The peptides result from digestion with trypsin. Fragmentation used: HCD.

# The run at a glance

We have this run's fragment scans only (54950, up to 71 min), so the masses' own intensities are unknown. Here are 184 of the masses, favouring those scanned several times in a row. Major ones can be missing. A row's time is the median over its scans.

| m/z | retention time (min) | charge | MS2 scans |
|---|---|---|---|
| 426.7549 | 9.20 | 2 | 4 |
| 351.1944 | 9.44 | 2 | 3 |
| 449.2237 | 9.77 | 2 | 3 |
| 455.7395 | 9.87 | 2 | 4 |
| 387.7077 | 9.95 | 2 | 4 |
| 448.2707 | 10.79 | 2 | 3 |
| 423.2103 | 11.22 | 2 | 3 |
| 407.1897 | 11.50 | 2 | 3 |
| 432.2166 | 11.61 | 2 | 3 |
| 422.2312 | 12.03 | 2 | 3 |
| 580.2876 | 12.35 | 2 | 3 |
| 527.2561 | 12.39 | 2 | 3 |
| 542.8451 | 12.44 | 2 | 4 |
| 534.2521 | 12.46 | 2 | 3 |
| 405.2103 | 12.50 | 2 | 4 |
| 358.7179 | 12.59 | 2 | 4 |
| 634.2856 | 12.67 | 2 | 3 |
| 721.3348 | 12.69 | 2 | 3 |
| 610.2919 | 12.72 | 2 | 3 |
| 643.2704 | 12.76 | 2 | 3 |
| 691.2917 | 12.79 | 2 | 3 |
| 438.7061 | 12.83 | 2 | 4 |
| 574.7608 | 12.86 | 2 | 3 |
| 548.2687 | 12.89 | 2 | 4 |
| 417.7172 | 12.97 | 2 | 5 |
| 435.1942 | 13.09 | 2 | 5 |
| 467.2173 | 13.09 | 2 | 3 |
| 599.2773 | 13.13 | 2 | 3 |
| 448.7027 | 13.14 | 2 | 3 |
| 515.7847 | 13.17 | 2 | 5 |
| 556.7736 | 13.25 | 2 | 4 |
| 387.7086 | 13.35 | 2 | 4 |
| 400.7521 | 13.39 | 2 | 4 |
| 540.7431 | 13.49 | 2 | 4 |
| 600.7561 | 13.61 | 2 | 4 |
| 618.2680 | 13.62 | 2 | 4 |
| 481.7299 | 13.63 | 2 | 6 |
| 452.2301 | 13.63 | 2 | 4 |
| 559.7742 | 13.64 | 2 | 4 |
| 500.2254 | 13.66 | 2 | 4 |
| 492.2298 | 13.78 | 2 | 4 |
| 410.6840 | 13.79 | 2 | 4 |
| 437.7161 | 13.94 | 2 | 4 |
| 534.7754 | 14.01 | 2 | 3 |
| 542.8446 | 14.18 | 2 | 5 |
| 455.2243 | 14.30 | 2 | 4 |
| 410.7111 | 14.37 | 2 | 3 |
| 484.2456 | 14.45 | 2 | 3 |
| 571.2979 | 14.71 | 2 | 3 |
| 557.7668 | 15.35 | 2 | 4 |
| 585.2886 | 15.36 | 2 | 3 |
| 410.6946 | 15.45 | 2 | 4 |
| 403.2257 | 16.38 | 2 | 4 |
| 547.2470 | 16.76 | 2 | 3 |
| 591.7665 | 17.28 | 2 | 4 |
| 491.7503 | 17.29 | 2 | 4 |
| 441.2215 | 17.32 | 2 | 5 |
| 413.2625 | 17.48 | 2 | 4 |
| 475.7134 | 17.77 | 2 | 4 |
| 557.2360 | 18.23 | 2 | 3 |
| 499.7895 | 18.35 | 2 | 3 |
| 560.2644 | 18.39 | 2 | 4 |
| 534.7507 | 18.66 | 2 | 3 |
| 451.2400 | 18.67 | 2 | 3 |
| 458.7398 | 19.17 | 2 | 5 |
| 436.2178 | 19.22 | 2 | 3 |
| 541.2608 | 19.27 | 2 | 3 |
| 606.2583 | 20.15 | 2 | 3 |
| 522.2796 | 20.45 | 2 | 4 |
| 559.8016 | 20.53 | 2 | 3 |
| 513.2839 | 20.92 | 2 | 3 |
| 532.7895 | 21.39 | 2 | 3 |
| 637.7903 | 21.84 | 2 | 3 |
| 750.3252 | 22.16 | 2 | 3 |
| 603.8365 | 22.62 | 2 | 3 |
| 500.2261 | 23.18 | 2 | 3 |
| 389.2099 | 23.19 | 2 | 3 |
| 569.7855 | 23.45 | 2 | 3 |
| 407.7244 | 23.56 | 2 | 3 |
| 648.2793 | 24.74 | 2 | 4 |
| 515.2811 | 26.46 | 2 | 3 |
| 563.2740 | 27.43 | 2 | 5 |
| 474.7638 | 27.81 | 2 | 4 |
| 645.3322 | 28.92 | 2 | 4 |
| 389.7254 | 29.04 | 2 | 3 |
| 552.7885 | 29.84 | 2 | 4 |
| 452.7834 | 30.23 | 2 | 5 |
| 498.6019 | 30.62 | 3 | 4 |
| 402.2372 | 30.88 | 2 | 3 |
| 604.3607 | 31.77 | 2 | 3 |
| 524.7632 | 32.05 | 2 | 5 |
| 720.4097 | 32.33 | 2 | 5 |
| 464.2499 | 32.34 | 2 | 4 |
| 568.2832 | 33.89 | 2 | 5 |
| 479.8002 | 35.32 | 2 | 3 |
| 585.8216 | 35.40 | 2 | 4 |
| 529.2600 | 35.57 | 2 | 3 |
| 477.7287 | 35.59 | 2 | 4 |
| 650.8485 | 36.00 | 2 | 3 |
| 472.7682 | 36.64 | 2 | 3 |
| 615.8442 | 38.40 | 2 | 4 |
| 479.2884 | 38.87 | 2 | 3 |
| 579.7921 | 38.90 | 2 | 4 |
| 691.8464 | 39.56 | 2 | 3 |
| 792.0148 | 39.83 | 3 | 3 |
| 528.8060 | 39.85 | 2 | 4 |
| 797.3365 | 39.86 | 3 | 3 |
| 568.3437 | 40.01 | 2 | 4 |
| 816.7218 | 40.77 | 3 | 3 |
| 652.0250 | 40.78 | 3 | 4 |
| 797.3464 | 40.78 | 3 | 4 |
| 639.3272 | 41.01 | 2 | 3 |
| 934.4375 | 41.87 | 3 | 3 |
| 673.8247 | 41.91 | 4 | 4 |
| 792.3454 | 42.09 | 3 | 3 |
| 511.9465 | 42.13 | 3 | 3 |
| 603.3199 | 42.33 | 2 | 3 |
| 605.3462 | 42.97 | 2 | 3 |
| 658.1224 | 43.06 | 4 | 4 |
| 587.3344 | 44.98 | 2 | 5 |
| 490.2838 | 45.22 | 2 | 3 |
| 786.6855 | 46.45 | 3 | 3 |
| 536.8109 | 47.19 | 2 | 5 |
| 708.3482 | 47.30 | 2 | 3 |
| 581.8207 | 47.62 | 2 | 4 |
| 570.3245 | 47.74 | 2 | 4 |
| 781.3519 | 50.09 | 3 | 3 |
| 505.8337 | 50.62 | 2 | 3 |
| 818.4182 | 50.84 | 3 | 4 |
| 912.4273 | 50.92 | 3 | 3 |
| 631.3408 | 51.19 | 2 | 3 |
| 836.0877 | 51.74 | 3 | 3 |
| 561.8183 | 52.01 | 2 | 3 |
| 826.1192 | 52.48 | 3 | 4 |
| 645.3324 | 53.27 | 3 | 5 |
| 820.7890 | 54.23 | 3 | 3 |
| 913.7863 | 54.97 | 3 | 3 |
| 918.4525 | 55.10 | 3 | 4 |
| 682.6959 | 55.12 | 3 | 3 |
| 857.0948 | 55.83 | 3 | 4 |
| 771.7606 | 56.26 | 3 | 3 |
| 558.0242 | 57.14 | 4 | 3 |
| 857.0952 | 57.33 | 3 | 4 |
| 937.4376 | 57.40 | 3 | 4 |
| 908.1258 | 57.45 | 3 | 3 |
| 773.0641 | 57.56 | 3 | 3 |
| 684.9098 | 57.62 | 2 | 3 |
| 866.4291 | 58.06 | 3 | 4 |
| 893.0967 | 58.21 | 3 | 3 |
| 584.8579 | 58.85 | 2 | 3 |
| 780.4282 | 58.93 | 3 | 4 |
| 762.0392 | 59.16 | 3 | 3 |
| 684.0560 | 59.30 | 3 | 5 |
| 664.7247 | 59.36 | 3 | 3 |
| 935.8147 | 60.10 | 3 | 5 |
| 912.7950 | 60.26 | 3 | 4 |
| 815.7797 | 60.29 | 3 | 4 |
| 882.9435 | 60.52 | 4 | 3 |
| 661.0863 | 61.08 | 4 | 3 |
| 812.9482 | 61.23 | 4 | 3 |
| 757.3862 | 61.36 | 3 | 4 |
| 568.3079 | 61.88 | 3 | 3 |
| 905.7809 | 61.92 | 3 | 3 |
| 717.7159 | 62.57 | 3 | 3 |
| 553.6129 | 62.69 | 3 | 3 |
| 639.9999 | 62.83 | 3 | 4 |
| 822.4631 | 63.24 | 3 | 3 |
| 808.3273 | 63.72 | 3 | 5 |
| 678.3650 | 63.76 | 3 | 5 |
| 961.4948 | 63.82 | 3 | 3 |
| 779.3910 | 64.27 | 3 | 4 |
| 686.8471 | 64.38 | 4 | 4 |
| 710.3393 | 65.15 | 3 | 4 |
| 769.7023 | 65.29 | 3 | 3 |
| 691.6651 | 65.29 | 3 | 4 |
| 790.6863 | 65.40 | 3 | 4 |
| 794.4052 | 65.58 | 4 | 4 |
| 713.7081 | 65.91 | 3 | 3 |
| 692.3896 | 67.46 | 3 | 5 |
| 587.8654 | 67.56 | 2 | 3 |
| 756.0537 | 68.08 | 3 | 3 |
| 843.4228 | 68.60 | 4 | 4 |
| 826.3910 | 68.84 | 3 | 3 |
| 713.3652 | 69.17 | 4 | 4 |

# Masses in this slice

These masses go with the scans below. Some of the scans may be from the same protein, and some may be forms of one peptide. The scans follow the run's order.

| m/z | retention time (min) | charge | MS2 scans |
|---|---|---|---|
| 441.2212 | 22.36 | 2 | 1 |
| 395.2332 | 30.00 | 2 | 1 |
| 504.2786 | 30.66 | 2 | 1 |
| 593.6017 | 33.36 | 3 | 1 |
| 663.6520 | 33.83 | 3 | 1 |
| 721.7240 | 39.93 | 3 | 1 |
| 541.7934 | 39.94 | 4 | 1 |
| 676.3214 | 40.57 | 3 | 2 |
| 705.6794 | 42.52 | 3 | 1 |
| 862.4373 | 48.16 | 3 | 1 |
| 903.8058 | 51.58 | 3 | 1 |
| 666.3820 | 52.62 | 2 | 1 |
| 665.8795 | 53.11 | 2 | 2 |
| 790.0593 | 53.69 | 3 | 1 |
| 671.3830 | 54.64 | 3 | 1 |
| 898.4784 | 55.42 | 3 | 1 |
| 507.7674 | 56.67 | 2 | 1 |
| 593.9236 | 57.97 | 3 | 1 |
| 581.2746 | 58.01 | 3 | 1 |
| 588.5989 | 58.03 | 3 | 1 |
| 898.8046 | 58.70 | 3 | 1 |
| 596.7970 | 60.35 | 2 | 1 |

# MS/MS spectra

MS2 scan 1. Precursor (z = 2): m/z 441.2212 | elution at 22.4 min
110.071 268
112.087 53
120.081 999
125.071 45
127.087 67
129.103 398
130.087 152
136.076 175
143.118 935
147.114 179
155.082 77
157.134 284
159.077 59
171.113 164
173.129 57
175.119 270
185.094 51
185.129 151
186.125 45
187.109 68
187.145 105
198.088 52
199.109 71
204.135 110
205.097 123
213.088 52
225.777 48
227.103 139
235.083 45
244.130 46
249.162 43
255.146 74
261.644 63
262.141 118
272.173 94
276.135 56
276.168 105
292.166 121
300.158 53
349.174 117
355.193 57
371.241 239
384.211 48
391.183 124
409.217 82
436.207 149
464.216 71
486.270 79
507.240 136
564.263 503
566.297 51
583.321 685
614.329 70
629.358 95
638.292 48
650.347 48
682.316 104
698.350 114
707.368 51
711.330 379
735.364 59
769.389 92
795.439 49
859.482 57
Matches:
1. GIFGASSDK	99%
Fragment annotation: imm(F) at 120.081; y1-H2O+ at 129.103; y1-NH3+ at 130.087; a2+ at 143.118; y1+ at 147.114; internal-AS at 159.077; b2+ at 171.113; internal-FG at 205.097; y2-H2O+ at 244.130; y2+ at 262.141; internal-FGA at 276.135; y3+ at 349.174; y4+ at 436.207; y5+ at 507.240; y6+ at 564.263; y7+ at 711.330

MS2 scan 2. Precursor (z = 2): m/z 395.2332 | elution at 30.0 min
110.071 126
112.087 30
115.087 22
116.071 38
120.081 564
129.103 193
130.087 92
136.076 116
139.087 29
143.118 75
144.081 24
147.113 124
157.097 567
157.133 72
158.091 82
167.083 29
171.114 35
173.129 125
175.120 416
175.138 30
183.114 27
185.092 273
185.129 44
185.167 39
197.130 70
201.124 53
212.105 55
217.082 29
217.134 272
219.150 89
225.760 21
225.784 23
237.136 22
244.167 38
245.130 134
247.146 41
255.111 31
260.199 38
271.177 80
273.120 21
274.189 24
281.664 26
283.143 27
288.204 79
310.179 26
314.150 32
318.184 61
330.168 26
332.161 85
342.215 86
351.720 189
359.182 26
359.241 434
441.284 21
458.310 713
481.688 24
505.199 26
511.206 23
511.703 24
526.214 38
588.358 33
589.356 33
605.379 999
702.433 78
Matches:
1. SPFVALR	45%
2. SPFVAIR	45%
Fragment annotation (first sequence): imm(R-NH3) at 112.087; imm(F) at 120.081; internal-VA-CO at 143.118; a2+ at 157.097; internal-AL-CO at 157.133; y1-NH3+ at 158.091; b2-H2O+ at 167.083; internal-VA at 171.114; y1+ at 175.120; b2+ at 185.092; internal-AL at 185.129; internal-PF-CO at 217.134; internal-FV-CO at 219.150; internal-PF at 245.130; internal-FV at 247.146; y2-NH3+ at 271.177; y2+ at 288.204; b3-H2O+ at 314.150; internal-FVA at 318.184; b3+ at 332.161; y3-NH3+ at 342.215; y6++ at 351.720; y3+ at 359.241; y4-NH3+ at 441.284; y4+ at 458.310; y5-NH3+ at 588.358; y5+ at 605.379; y6+ at 702.433

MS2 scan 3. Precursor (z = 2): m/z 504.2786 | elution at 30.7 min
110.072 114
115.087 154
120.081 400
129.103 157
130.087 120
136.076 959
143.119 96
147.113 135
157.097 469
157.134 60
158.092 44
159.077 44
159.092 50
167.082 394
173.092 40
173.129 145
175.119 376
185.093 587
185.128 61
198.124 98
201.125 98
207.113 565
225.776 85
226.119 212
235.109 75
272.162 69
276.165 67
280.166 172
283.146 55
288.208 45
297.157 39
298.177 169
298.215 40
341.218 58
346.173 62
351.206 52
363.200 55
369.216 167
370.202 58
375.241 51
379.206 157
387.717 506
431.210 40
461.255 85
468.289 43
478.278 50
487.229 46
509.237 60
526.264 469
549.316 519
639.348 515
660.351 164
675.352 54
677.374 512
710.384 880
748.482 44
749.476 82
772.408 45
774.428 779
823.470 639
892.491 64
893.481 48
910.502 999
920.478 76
Matches:
1. PSLAIYSTR	50%
2. PSLALYSTR	50%
Fragment annotation (first sequence): imm(Y) at 136.076; a2+ at 157.097; internal-LA-CO at 157.134; y1-NH3+ at 158.092; b2-H2O+ at 167.082; internal-SL-CO at 173.129; y1+ at 175.119; b2+ at 185.093; internal-LA at 185.128; internal-SL at 201.125; internal-SLA at 272.162; y2+ at 276.165; b3-H2O+ at 280.166; b3+ at 298.177; internal-LAI at 298.215; a4+ at 341.218; y3-NH3+ at 346.173; b4-H2O+ at 351.206; y3+ at 363.200; b4+ at 369.216; y4-NH3+ at 509.237; y4+ at 526.264; y5+ at 639.348; y6+ at 710.384; y7+ at 823.470; y8-H2O+ at 892.491; y8-NH3+ at 893.481; y8+ at 910.502

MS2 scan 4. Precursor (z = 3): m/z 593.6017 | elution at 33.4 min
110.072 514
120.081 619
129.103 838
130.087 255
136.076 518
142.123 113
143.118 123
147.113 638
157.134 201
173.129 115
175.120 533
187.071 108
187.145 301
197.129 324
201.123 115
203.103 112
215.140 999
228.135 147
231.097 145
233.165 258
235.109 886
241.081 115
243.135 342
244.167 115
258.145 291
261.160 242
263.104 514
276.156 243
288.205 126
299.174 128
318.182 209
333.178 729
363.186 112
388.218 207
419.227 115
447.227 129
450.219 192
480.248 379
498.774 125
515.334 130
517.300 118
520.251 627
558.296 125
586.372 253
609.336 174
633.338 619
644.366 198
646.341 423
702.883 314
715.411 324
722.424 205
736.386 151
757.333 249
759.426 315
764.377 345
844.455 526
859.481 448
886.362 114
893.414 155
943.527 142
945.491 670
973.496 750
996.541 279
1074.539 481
Matches:
1. RFTDLMEEGSYSSEK	99%
Fragment annotation: imm(F) at 120.081; y1-H2O+ at 129.103; y1-NH3+ at 130.087; imm(Y) at 136.076; y1+ at 147.113; y2-H2O+ at 258.145; y2+ at 276.156; y3+ at 363.186; y4+ at 450.219; b4+ at 520.251; b5+ at 633.338; y7+ at 757.333; b6+ at 764.377; y8+ at 886.362; b7+ at 893.414

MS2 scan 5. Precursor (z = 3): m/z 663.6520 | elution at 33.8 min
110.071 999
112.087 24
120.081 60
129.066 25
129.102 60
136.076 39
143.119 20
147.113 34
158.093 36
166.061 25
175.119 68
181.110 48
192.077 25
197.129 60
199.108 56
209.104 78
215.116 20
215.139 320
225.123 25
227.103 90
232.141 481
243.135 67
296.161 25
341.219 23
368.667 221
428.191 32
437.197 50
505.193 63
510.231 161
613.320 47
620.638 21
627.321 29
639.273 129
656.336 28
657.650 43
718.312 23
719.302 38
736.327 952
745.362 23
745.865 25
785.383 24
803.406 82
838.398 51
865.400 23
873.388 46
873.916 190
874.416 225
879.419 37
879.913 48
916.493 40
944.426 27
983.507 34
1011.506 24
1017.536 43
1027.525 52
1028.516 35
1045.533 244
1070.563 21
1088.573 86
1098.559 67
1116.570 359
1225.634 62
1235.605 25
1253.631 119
Matches:
1. EIAADRFIEAHPEYDGR	99%
Fragment annotation: imm(H) at 110.071; imm(R-NH3) at 112.087; imm(F) at 120.081; imm(Y) at 136.076; y1-NH3+ at 158.093; y1+ at 175.119; internal-AH-CO at 181.110; internal-PE-CO at 199.108; internal-AH at 209.104; y2-NH3+ at 215.116; a2+ at 215.139; b2-H2O+ at 225.123; internal-PE at 227.103; y2+ at 232.141; b2+ at 243.135; b3-H2O+ at 296.161; y6++ at 368.667; y7-H2O++ at 428.191; y7++ at 437.197; internal-PEYD at 505.193; y4+ at 510.231; y16+++ at 620.638; b11++ at 627.321; y5+ at 639.273; b6+ at 656.336; precursor-H2O+++ at 657.650; y6-H2O+ at 718.312; y6-NH3+ at 719.302; y6+ at 736.327; y12++ at 745.362; y12++ isotope at 745.865; b7+ at 803.406; y14++ at 838.398; y15-NH3++ at 865.400; y7+ at 873.388; y15++ at 873.916; y15++ isotope at 874.416; b15++ at 879.419; b15++ isotope at 879.913; b8+ at 916.493; y8+ at 944.426; a9+ at 1017.536; b9-H2O+ at 1027.525; b9-NH3+ at 1028.516; b9+ at 1045.533; a10+ at 1088.573; b10-H2O+ at 1098.559; b10+ at 1116.570; a11+ at 1225.634; b11+ at 1253.631

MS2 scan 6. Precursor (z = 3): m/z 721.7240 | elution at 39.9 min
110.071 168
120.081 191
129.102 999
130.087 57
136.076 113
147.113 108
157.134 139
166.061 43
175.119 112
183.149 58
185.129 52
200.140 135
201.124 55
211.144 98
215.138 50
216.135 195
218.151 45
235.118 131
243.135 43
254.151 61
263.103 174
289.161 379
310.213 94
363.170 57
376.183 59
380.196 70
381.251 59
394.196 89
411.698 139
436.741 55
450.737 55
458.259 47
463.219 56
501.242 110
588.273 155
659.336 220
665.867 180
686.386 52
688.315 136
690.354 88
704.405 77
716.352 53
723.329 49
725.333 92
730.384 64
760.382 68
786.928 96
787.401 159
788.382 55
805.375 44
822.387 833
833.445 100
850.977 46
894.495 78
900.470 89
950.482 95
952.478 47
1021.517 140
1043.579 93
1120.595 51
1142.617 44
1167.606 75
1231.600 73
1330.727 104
Matches:
1. FDISKLEPLVAKPHSPDNR	99%
Fragment annotation: imm(H) at 110.071; imm(F) at 120.081; y1+ at 175.119; internal-PL-CO at 183.149; internal-AK at 200.140; internal-IS at 201.124; internal-PL at 211.144; internal-LE-CO at 215.138; internal-SK at 216.135; internal-PH at 235.118; internal-LE at 243.135; b2+ at 263.103; y2+ at 289.161; internal-PLV at 310.213; y6++ at 363.170; b3+ at 376.183; internal-PLVA at 381.251; y7++ at 411.698; internal-SKLE at 458.259; b4+ at 463.219; y4+ at 501.242; y5+ at 588.273; y12++ at 665.867; b6-H2O+ at 686.386; b6+ at 704.405; y6+ at 725.333; y13++ at 730.384; y14++ at 786.928; y7+ at 822.387; b7+ at 833.445; y15++ at 850.977; y16++ at 894.495; y8+ at 950.482; y9+ at 1021.517; b9+ at 1043.579; y10+ at 1120.595; y12+ at 1330.727

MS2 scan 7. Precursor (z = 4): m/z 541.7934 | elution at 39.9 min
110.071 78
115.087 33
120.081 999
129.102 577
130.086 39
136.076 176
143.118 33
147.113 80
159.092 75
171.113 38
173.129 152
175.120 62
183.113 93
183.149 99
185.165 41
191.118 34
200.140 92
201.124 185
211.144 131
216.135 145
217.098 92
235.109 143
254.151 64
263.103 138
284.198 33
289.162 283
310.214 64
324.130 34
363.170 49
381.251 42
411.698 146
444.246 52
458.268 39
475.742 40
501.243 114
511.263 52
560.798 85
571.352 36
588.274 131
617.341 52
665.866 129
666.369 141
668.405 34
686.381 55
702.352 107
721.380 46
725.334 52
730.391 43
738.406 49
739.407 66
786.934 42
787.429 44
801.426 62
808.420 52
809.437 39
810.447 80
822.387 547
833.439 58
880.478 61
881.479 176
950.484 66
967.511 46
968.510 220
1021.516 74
Matches:
1. FDISKLEPLVAKPHSPDNR at M+1	99%
Fragment annotation: imm(H) at 110.071; imm(F) at 120.081; internal-VA-CO at 143.118; internal-VA at 171.113; internal-IS-CO at 173.129; y1+ at 175.120; internal-IS-H2O at 183.113; internal-PL-CO at 183.149; internal-AK at 200.140; internal-IS at 201.124; internal-PL at 211.144; internal-SK at 216.135; a2+ at 235.109; b2+ at 263.103; internal-LVA at 284.198; y2+ at 289.162; internal-PLV at 310.214; y6++ at 363.170; internal-PLVA at 381.251; y7++ at 411.698; y12+++ at 444.246; y8++ at 475.742; y4+ at 501.243; y9++ at 511.263; y10++ at 560.798; y5+ at 588.274; y11++ at 617.341; y12++ at 665.866; y12++ isotope at 666.369; b6-H2O+ at 686.381; y13-H2O++ at 721.380; y6+ at 725.334; y13++ at 730.391; y14++ at 786.934; y14++ isotope at 787.429; y7+ at 822.387; b7+ at 833.439; y8+ at 950.484; y9+ at 1021.516

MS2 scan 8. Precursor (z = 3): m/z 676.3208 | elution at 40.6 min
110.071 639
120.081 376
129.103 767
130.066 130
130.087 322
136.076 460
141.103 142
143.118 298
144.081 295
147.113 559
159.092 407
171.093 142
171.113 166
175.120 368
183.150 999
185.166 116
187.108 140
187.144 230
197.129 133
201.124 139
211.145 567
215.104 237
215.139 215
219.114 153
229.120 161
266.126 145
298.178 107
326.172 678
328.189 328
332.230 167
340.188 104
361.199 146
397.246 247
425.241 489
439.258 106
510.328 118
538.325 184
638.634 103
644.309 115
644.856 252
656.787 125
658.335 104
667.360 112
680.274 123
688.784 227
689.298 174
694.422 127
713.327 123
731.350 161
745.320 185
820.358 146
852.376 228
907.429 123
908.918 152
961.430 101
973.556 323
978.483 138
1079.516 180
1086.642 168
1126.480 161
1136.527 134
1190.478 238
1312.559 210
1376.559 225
Matches:
1. IPLDVIWNDDDHM(+15.99)DGKK	99%
Fragment annotation: imm(H) at 110.071; y1-H2O+ at 129.103; y1-NH3+ at 130.087; y1+ at 147.113; imm(W) at 159.092; a2+ at 183.150; b2+ at 211.145; internal-PLD at 326.172; internal-LDV at 328.189; y3+ at 332.230; internal-PLDV at 425.241; b4+ at 439.258; a5+ at 510.328; b5+ at 538.325; y16+++ at 638.634; y11-CH4SO++ at 656.787; y11-NH3++ at 680.274; y11++ at 688.784; y12-CH4SO++ at 713.327; y6+ at 731.350; y12++ at 745.320; y14++ at 852.376; y15++ at 908.918; y10-CH4SO+ at 1126.480; y10+ at 1190.478; y11-CH4SO+ at 1312.559; y11+ at 1376.559

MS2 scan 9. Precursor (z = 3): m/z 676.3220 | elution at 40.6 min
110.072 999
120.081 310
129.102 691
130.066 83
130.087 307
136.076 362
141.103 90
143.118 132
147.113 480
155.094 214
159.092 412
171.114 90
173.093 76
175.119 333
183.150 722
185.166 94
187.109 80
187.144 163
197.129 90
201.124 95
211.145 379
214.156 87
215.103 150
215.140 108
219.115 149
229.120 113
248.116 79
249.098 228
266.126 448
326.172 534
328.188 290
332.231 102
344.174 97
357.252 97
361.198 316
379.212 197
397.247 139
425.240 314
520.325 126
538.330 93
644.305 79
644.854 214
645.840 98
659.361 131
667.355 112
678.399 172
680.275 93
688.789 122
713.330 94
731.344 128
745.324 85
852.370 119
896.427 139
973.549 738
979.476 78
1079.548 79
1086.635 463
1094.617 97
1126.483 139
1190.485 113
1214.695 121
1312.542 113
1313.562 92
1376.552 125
The same precursor as scan 8 and at about the same time. The peaks in common include scan 8's y1+, y3+, y6+, y10+, y11+, y11++, y12++ and y14++.
Matches:
1. IPLDVIWNDDDHM(+15.99)DGKK	99%
Fragment annotation: imm(H) at 110.072; y1-H2O+ at 129.102; y1-NH3+ at 130.087; y1+ at 147.113; imm(W) at 159.092; a2+ at 183.150; b2+ at 211.145; internal-PLD at 326.172; internal-LDV at 328.188; y3+ at 332.231; internal-PLDV at 425.240; b5+ at 538.330; y6-CH4SO+ at 667.355; y11-NH3++ at 680.275; y11++ at 688.789; y6-H2O+ at 713.330; y6+ at 731.344; y12++ at 745.324; y14++ at 852.370; y10-CH4SO+ at 1126.483; y10+ at 1190.485; y11+ at 1376.552
Likely co-fragmented peptide: HQLPIQDFVVR [z=2] - y1+ at 175.119; b2+ at 266.126; b3+ at 379.212; y4+ at 520.325; y8+ at 973.549; y9+ at 1086.635; y10+ at 1214.695

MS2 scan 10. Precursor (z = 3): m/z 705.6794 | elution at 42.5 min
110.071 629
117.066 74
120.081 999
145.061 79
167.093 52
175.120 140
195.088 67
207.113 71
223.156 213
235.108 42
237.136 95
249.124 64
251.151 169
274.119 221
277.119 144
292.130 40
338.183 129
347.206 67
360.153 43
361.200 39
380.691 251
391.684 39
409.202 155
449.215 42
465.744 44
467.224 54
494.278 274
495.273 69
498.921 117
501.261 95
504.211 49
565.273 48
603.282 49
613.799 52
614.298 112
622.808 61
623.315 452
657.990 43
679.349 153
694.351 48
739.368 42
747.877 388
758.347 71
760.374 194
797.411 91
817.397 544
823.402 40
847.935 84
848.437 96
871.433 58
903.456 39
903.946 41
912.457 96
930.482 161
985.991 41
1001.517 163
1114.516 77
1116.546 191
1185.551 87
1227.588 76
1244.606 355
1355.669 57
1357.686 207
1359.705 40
Matches:
1. GSFETVHIQDALGHEFATR	99%
Fragment annotation: imm(H) at 110.071; a2+ at 117.066; imm(F) at 120.081; b2+ at 145.061; internal-GH-CO at 167.093; y1+ at 175.120; internal-GH at 195.088; internal-SF-CO at 207.113; internal-HI-CO at 223.156; internal-SF at 235.108; internal-VH at 237.136; internal-FE-CO at 249.124; internal-HI at 251.151; b3-H2O+ at 274.119; internal-FE at 277.119; b3+ at 292.130; internal-TVH at 338.183; y3+ at 347.206; y6++ at 380.691; y7++ at 409.202; y8++ at 465.744; internal-ETVH at 467.224; y4+ at 494.278; y9++ at 501.261; b5-H2O+ at 504.211; b6-H2O+ at 603.282; y11-H2O++ at 613.799; y11-NH3++ at 614.298; y11++ at 622.808; y5+ at 623.315; y12++ at 679.349; y13-NH3++ at 739.368; y13++ at 747.877; b7+ at 758.347; y6+ at 760.374; y14++ at 797.411; y7+ at 817.397; y15++ at 847.935; y15++ isotope at 848.437; b8+ at 871.433; y16-H2O++ at 903.456; y16-NH3++ at 903.946; y16++ at 912.457; y8+ at 930.482; y17++ at 985.991; y9+ at 1001.517; b10+ at 1114.516; y10+ at 1116.546; b11+ at 1185.551; y11-NH3+ at 1227.588; y11+ at 1244.606; b13+ at 1355.669; y12+ at 1357.686

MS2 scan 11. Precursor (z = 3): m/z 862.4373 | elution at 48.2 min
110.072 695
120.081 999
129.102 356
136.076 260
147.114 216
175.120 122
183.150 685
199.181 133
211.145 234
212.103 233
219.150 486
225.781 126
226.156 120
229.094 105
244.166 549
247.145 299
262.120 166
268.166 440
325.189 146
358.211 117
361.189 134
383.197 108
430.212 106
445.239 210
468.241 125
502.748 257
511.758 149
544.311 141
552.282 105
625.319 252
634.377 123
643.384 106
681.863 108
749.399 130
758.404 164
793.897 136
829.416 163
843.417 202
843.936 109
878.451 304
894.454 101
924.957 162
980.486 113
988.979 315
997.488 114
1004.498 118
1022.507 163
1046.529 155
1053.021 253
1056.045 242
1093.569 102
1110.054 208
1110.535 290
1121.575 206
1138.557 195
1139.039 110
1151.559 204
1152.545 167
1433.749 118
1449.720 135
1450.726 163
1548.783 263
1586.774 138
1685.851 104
Matches:
1. VFNNPNITVHFNTETVDVVSNPK	99%
Fragment annotation: imm(H) at 110.072; imm(F) at 120.081; y1-H2O+ at 129.102; y1+ at 147.114; a2+ at 219.150; y2-H2O+ at 226.156; y2+ at 244.166; b2+ at 247.145; internal-PNI at 325.189; y3+ at 358.211; b3+ at 361.189; y4+ at 445.239; y5+ at 544.311; y6+ at 643.384; y7+ at 758.404; y14++ at 793.897; y22+++ at 829.416; y15++ at 843.417; y19++ at 1056.045; y13+ at 1449.720; y13+ isotope at 1450.726; y14+ at 1586.774; y15+ at 1685.851

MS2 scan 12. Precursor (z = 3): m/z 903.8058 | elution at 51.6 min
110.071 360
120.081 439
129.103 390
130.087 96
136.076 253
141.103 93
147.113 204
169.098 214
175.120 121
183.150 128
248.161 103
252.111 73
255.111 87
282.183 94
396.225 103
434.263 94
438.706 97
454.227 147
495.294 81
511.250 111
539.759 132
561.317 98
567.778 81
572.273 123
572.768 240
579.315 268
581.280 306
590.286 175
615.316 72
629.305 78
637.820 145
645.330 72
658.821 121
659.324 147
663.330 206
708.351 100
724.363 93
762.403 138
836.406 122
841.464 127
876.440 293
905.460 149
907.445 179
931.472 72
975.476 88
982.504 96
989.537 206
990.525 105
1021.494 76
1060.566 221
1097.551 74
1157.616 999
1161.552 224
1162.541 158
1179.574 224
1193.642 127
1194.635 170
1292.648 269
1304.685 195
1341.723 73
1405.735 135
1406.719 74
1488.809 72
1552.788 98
Matches:
1. RLYQM(+15.99)QANGTLLFPAINVNDSVTK	99%
Fragment annotation: imm(F) at 120.081; y1-H2O+ at 129.103; y1-NH3+ at 130.087; imm(Y) at 136.076; internal-PA-CO at 141.103; y1+ at 147.113; internal-PA at 169.098; y2+ at 248.161; internal-PAI at 282.183; internal-PAIN at 396.225; y4+ at 434.263; b7++ at 454.227; internal-PAINV at 495.294; b8++ at 511.250; b9++ at 539.759; b4+ at 561.317; y11++ at 579.315; b10-H2O++ at 581.280; b10++ at 590.286; b11-H2O++ at 637.820; y6-H2O+ at 645.330; y6+ at 663.330; b5+ at 708.351; y7+ at 762.403; b6+ at 836.406; y8+ at 876.440; b7+ at 907.445; y9+ at 989.537; b8+ at 1021.494; y10+ at 1060.566; y11+ at 1157.616; b10-H2O+ at 1161.552; b10-NH3+ at 1162.541; b10+ at 1179.574; b11+ at 1292.648; y12+ at 1304.685; b12-CH4SO+ at 1341.723; b12+ at 1405.735; b13-CH4SO+ at 1488.809; b13+ at 1552.788

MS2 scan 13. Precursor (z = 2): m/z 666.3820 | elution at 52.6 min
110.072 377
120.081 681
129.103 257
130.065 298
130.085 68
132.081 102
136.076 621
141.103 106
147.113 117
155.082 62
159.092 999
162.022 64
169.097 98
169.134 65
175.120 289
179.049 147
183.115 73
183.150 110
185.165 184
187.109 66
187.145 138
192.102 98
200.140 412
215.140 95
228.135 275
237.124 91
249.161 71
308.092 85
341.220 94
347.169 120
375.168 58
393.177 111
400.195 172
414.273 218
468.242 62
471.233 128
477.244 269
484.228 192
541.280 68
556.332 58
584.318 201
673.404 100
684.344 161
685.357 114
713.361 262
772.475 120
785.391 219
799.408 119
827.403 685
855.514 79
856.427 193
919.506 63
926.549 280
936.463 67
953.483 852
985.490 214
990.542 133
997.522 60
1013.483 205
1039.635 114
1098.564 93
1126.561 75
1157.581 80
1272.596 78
Matches:
1. NLIAM(+15.99)VQTIVGR at M+1	80%
Fragment annotation: y1+ at 175.120; a2+ at 200.140; b2+ at 228.135; b3+ at 341.220; b5-H2O+ at 541.280; y6+ at 673.404; y7+ at 772.475; y8+ at 919.506; y9-CH4SO+ at 926.549; y9+ at 990.542; y10-CH4SO+ at 1039.635

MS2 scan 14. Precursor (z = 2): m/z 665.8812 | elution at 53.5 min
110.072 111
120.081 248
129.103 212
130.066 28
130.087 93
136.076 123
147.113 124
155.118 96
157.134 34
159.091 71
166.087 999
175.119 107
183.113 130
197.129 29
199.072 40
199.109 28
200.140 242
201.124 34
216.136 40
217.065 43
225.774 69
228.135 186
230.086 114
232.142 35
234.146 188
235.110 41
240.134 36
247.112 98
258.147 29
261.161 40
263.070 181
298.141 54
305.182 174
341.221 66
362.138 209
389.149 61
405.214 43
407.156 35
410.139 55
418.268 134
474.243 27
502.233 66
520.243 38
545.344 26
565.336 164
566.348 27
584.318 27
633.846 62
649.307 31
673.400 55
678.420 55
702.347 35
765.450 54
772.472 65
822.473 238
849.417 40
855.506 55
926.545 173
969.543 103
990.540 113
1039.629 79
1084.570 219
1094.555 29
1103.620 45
Matches:
1. NLIAM(+15.99)VQTIVGR	90%
Fragment annotation: y1+ at 175.119; a2+ at 200.140; b2+ at 228.135; y2+ at 232.142; b3+ at 341.221; y5+ at 545.344; y6+ at 673.400; y7+ at 772.472; y8-CH4SO+ at 855.506; y9-CH4SO+ at 926.545; y9+ at 990.540; y10-CH4SO+ at 1039.629; y10+ at 1103.620

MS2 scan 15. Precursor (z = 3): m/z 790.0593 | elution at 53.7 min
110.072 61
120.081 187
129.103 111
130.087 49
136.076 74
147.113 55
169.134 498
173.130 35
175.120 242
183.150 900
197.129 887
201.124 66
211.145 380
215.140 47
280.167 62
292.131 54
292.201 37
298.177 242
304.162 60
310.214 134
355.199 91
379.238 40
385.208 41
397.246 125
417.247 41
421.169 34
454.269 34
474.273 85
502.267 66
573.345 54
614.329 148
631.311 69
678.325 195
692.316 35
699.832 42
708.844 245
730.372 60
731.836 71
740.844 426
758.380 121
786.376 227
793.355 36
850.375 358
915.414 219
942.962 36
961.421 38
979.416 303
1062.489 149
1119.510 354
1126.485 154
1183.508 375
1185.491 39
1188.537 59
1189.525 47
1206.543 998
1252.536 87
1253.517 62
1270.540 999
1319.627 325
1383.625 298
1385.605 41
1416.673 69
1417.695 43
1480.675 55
Matches:
1. VGLDVAEAQHLM(+15.99)DGLDWQGAVK	60%
Fragment annotation: imm(H) at 110.072; a2+ at 129.103; y1-NH3+ at 130.087; y1+ at 147.113; b4+ at 385.208; y7-NH3+ at 786.376; y17++ at 942.962

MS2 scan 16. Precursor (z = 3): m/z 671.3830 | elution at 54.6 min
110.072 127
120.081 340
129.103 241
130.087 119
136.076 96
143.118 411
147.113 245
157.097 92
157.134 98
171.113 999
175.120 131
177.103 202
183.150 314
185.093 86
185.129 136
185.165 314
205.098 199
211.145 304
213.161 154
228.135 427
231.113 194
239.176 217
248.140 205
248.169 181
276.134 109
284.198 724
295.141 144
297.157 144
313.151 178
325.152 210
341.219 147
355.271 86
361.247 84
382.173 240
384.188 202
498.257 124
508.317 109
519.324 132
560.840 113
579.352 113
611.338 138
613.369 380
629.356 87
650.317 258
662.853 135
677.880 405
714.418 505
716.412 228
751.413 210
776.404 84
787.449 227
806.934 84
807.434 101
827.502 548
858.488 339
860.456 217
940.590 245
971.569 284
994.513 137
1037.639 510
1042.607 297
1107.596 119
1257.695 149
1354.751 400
Matches:
1. VALVQFPSQALAAHAFITK	99%
Fragment annotation: imm(H) at 110.072; imm(F) at 120.081; y1-H2O+ at 129.103; y1-NH3+ at 130.087; a2+ at 143.118; y1+ at 147.113; internal-PS-CO at 157.097; internal-AL-CO at 157.134; b2+ at 171.113; internal-PS at 185.093; internal-AL at 185.129; internal-LV-CO at 185.165; internal-LV at 213.161; internal-VQ at 228.135; internal-QF-CO at 248.140; internal-QF at 276.134; b3+ at 284.198; internal-PSQ-H2O at 295.141; internal-PSQ at 313.151; internal-LVQ at 341.219; y3+ at 361.247; internal-PSQA at 384.188; y4+ at 508.317; y5+ at 579.352; y12++ at 629.356; y13++ at 677.880; y6+ at 716.412; y14++ at 751.413; y7+ at 787.449; y15-NH3++ at 806.934; y15-NH3++ isotope at 807.434; y8+ at 858.488; y9+ at 971.569; y10+ at 1042.607; y12+ at 1257.695; y13+ at 1354.751
Likely co-fragmented peptide: GFTPLITPEIVR [z=2] - y1+ at 175.120; b2+ at 205.098; y5+ at 613.369; y6+ at 714.418; y7+ at 827.502; y8+ at 940.590; y9+ at 1037.639

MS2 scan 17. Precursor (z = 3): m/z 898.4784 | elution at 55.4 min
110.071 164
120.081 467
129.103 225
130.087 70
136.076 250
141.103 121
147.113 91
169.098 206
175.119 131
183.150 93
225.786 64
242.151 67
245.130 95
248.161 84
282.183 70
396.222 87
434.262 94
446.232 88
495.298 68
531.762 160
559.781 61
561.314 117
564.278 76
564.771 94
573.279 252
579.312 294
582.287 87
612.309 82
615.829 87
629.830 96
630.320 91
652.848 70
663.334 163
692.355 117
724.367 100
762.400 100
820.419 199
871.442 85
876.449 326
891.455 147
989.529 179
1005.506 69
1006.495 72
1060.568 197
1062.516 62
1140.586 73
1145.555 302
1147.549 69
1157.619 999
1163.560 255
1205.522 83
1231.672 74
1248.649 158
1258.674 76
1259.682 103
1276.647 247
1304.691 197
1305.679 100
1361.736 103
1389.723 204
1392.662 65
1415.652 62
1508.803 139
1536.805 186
Compared with scan 12, this peptide measures about 15.98 Da lighter. The peaks in common include that scan's y6+, y7+, y8+, y9+, y10+, y11+, y11++ and y12+. Shifted by that mass, divided by the ion's charge: that scan's b5+ to 692.355, b6+ to 820.419, b7+ to 891.455, b7++ to 446.232, b8+ to 1005.506.
Matches:
1. RLYQMQANGTLLFPAINVNDSVTK	99%
Fragment annotation: imm(F) at 120.081; y1-H2O+ at 129.103; y1-NH3+ at 130.087; imm(Y) at 136.076; internal-PA-CO at 141.103; y1+ at 147.113; internal-PA at 169.098; internal-FP at 245.130; y2+ at 248.161; internal-PAI at 282.183; internal-PAIN at 396.222; y4+ at 434.262; b7++ at 446.232; internal-PAINV at 495.298; b9++ at 531.762; b4+ at 561.314; b10-H2O++ at 573.279; y11++ at 579.312; b10++ at 582.287; b11-H2O++ at 629.830; b11-NH3++ at 630.320; y12++ at 652.848; y6+ at 663.334; b5+ at 692.355; y7+ at 762.400; b6+ at 820.419; y8+ at 876.449; b7+ at 891.455; y9+ at 989.529; b8+ at 1005.506; y10+ at 1060.568; b9+ at 1062.516; y11-NH3+ at 1140.586; b10-H2O+ at 1145.555; y11+ at 1157.619; b10+ at 1163.560; a11+ at 1248.649; b11+ at 1276.647; y12+ at 1304.691; a12+ at 1361.736; b12+ at 1389.723; a13+ at 1508.803; b13+ at 1536.805

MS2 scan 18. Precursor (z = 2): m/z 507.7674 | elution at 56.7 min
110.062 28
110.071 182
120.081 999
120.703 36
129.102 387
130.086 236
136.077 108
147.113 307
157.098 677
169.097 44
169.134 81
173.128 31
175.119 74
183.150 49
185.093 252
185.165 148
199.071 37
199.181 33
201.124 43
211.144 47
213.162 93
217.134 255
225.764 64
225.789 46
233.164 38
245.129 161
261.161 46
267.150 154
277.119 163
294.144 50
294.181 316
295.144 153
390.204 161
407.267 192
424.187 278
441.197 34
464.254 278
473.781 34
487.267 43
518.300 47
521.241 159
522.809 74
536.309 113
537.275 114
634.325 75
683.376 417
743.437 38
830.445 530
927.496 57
Matches:
1. SPFFELFK	99%
Fragment annotation: imm(F) at 120.081; y1-H2O+ at 129.102; y1-NH3+ at 130.086; y1+ at 147.113; a2+ at 157.098; b2+ at 185.093; internal-PF-CO at 217.134; internal-LF-CO at 233.164; internal-PF at 245.129; internal-LF at 261.161; internal-FF-CO at 267.150; internal-FE at 277.119; y2+ at 294.181; internal-FF at 295.144; internal-FEL at 390.204; y3+ at 407.267; internal-FFE at 424.187; y7++ at 464.254; y4-H2O+ at 518.300; internal-PFFE at 521.241; y4+ at 536.309; internal-FFEL at 537.275; internal-PFFEL at 634.325; y5+ at 683.376; y6+ at 830.445; y7+ at 927.496

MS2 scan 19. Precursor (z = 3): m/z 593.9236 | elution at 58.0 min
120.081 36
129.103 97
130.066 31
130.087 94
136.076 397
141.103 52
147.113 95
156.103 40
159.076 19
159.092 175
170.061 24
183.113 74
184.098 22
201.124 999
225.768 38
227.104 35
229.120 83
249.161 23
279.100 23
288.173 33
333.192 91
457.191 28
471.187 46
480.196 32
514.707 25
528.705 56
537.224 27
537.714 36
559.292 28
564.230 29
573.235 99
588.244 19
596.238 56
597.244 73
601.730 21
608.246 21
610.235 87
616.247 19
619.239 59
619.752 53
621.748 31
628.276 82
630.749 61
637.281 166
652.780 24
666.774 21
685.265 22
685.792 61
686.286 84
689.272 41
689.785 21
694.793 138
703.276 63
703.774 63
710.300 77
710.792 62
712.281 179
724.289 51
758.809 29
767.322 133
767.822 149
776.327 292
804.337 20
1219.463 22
Matches:
1. DLYDSIAAGNYPEWK and a calcium ion in place of two protons (+37.947 Da), position not fixed by the fragments	90%
Fragment annotation: y1-H2O+ at 129.103; y1-NH3+ at 130.087; imm(Y) at 136.076; y1+ at 147.113; imm(W) at 159.092; a2+ at 201.124; b2+ at 229.120; internal-YD at 279.100; y2+ at 333.192; y9-NH3++ at 528.705; y9++ at 537.224; precursor-NH3+++ at 588.244; y11-H2O++ at 628.276; y11++ at 637.281; y12-H2O++ at 685.792; y12-NH3++ at 686.286; y12++ at 694.793; y13-H2O++ at 767.322; y13-NH3++ at 767.822; y13++ at 776.327

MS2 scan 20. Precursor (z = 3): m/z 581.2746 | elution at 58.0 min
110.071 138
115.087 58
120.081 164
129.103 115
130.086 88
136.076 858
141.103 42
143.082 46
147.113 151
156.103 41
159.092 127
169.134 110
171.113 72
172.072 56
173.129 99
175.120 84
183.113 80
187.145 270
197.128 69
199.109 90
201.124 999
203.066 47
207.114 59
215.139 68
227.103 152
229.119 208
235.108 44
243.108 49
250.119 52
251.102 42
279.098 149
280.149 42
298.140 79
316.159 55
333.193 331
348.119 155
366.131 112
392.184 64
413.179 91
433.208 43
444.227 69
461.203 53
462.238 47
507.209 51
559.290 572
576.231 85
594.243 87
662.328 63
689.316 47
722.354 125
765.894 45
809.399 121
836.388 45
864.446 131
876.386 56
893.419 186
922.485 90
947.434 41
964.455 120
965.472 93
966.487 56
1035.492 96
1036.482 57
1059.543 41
Against scan 19, this peptide measures about 37.95 Da lighter. Shared peaks include scan 19's b2+, y1+ and y2+.
Matches:
1. DLYDSIAAGNYPEWK	99%
Fragment annotation: internal-AA-CO at 115.087; y1-H2O+ at 129.103; y1-NH3+ at 130.086; imm(Y) at 136.076; internal-AA at 143.082; y1+ at 147.113; imm(W) at 159.092; internal-GN at 172.072; internal-PE-CO at 199.109; a2+ at 201.124; internal-DS at 203.066; internal-PE at 227.103; b2+ at 229.119; internal-AGN at 243.108; internal-YD-CO at 251.102; internal-YD at 279.098; y4++ at 280.149; y2+ at 333.193; internal-YDS-H2O at 348.119; internal-YDS at 366.131; b3+ at 392.184; y3-H2O+ at 444.227; y3+ at 462.238; b4+ at 507.209; y4+ at 559.290; b5-H2O+ at 576.231; b5+ at 594.243; b6-H2O+ at 689.316; y5+ at 722.354; y7-NH3+ at 876.386; y7+ at 893.419; y8-NH3+ at 947.434; y8+ at 964.455; y9+ at 1035.492

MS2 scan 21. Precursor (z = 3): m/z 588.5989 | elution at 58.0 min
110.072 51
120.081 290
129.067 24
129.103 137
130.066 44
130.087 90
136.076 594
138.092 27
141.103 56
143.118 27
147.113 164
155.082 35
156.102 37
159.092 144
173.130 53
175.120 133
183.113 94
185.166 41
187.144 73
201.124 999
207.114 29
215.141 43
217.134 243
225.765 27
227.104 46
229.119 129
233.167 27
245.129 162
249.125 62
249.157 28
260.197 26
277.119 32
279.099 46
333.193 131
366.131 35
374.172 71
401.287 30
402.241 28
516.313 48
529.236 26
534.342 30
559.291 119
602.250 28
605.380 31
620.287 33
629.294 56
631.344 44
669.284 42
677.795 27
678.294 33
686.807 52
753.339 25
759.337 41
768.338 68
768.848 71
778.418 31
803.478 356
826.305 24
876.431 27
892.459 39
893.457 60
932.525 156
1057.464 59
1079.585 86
Matches:
1. DLYDSIAAGNYPEWK plus a sodium ion in place of a proton (+21.982 Da), site not determined	40%
Fragment annotation: internal-AG at 129.067; y1-H2O+ at 129.103; y1-NH3+ at 130.087; imm(Y) at 136.076; y1+ at 147.113; imm(W) at 159.092; a2+ at 201.124; b2+ at 229.119; internal-YD at 279.099; y2+ at 333.193; b3-H2O+ at 374.172; y9++ at 529.236; y11-H2O++ at 620.287; y11++ at 629.294; y12-NH3++ at 678.294; y12++ at 686.807; y13-H2O++ at 759.337; y13++ at 768.338; y9+ at 1057.464

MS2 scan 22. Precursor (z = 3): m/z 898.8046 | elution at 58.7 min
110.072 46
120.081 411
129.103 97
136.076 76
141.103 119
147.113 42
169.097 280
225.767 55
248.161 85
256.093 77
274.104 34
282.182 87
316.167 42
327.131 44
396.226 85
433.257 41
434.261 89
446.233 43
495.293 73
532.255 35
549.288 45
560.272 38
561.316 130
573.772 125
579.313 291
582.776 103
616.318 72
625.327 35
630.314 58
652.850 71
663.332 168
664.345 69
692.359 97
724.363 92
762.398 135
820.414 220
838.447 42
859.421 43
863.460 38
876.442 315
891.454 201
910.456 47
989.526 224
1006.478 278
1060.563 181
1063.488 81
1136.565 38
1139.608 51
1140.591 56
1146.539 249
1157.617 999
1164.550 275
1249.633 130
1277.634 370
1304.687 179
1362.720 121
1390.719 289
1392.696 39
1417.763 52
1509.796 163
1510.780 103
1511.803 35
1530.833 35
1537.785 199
Compared with scan 17, the neutral mass is about 0.98 Da heavier. The peaks in common include that scan's y7+, y8+, y9+, y10+, y11+, y11++, y12+ and y12++. Moved by the same mass, divided by the ion's charge: scan 17's b8+ to 1006.478, b9++ to 532.255, b10+ to 1164.550, b10++ to 582.776, b11+ to 1277.634.
Matches:
1. RLYQMQAN(+0.98)GTLLFPAINVNDSVTK	99%
Fragment annotation: imm(F) at 120.081; y1-H2O+ at 129.103; imm(Y) at 136.076; internal-PA-CO at 141.103; y1+ at 147.113; internal-PA at 169.097; y2+ at 248.161; internal-N(+0.98)GT-H2O at 256.093; internal-N(+0.98)GT at 274.104; internal-PAI at 282.182; internal-FPA at 316.167; internal-PAIN at 396.226; b3+ at 433.257; y4+ at 434.261; b7++ at 446.233; internal-PAINV at 495.293; b9++ at 532.255; y5+ at 549.288; b4+ at 561.316; b10-H2O++ at 573.772; y11++ at 579.313; b10++ at 582.776; b11-H2O++ at 630.314; y12++ at 652.850; y6+ at 663.332; b5+ at 692.359; y7+ at 762.398; b6+ at 820.414; y8-NH3+ at 859.421; a7+ at 863.460; y8+ at 876.442; b7+ at 891.454; y9+ at 989.526; b8+ at 1006.478; y10+ at 1060.563; y11-H2O+ at 1139.608; y11-NH3+ at 1140.591; b10-H2O+ at 1146.539; y11+ at 1157.617; b10+ at 1164.550; a11+ at 1249.633; b11+ at 1277.634; y12+ at 1304.687; a12+ at 1362.720; b12+ at 1390.719; y13+ at 1417.763; a13+ at 1509.796; b13+ at 1537.785

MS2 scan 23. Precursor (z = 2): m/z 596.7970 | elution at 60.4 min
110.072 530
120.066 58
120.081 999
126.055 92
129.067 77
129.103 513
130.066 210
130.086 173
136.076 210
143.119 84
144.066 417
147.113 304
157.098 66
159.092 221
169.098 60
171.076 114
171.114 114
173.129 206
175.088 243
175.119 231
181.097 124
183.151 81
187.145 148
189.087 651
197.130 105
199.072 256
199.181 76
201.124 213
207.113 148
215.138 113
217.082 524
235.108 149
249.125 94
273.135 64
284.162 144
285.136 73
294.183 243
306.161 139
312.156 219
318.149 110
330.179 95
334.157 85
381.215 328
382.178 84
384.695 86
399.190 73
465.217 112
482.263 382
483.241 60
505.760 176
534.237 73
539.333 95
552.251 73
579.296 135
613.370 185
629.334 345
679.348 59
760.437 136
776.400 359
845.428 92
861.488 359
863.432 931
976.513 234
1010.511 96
Matches:
1. DTISFFTSFK	99%
Fragment annotation: imm(F) at 120.081; y1-H2O+ at 129.103; y1-NH3+ at 130.086; y1+ at 147.113; internal-IS-CO at 173.129; internal-TI-CO at 187.145; a2+ at 189.087; internal-TI-H2O at 197.130; b2-H2O+ at 199.072; internal-IS at 201.124; internal-SF-CO at 207.113; internal-TI at 215.138; b2+ at 217.082; internal-SF at 235.108; internal-FT at 249.125; y2+ at 294.183; y5-H2O++ at 306.161; b3-H2O+ at 312.156; y3+ at 381.215; internal-SFF at 382.178; b4-H2O+ at 399.190; y4+ at 482.263; y5+ at 629.334; y6+ at 776.400; y7-H2O+ at 845.428; y7+ at 863.432; y8+ at 976.513

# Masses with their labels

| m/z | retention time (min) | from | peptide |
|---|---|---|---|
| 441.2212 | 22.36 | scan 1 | GIFGASSDK |
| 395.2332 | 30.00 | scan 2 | SPFVALR (I or L uncertain) |
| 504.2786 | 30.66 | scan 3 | PSLAIYSTR (I or L uncertain) |
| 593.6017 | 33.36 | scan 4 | RFTDLMEEGSYSSEK |
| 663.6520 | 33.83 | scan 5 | EIAADRFIEAHPEYDGR |
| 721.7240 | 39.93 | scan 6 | FDISKLEPLVAKPHSPDNR |
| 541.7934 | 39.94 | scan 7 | FDISKLEPLVAKPHSPDNR at M+1 |
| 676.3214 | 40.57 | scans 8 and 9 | IPLDVIWNDDDHM(+15.99)DGKK |
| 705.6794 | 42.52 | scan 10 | GSFETVHIQDALGHEFATR |
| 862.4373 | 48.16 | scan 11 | VFNNPNITVHFNTETVDVVSNPK |
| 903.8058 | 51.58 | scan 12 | RLYQM(+15.99)QANGTLLFPAINVNDSVTK |
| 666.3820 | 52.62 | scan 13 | NLIAM(+15.99)VQTIVGR at M+1 (uncertain) |
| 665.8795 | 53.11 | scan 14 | NLIAM(+15.99)VQTIVGR |
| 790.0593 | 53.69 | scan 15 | VGLDVAEAQHLM(+15.99)DGLDWQGAVK (uncertain) |
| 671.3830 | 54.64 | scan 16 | VALVQFPSQALAAHAFITK |
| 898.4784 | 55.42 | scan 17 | RLYQMQANGTLLFPAINVNDSVTK |
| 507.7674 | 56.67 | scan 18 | SPFFELFK |
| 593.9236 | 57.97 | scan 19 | DLYDSIAAGNYPEWK + a calcium ion in place of two protons (+37.947 Da) (site open) |
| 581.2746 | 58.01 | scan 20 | DLYDSIAAGNYPEWK |
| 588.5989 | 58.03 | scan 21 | DLYDSIAAGNYPEWK, carrying a sodium ion in place of a proton (+21.982 Da) at an undetermined site (only a guess) |
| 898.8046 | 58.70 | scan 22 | RLYQMQAN(+0.98)GTLLFPAINVNDSVTK |
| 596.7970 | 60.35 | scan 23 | DTISFFTSFK |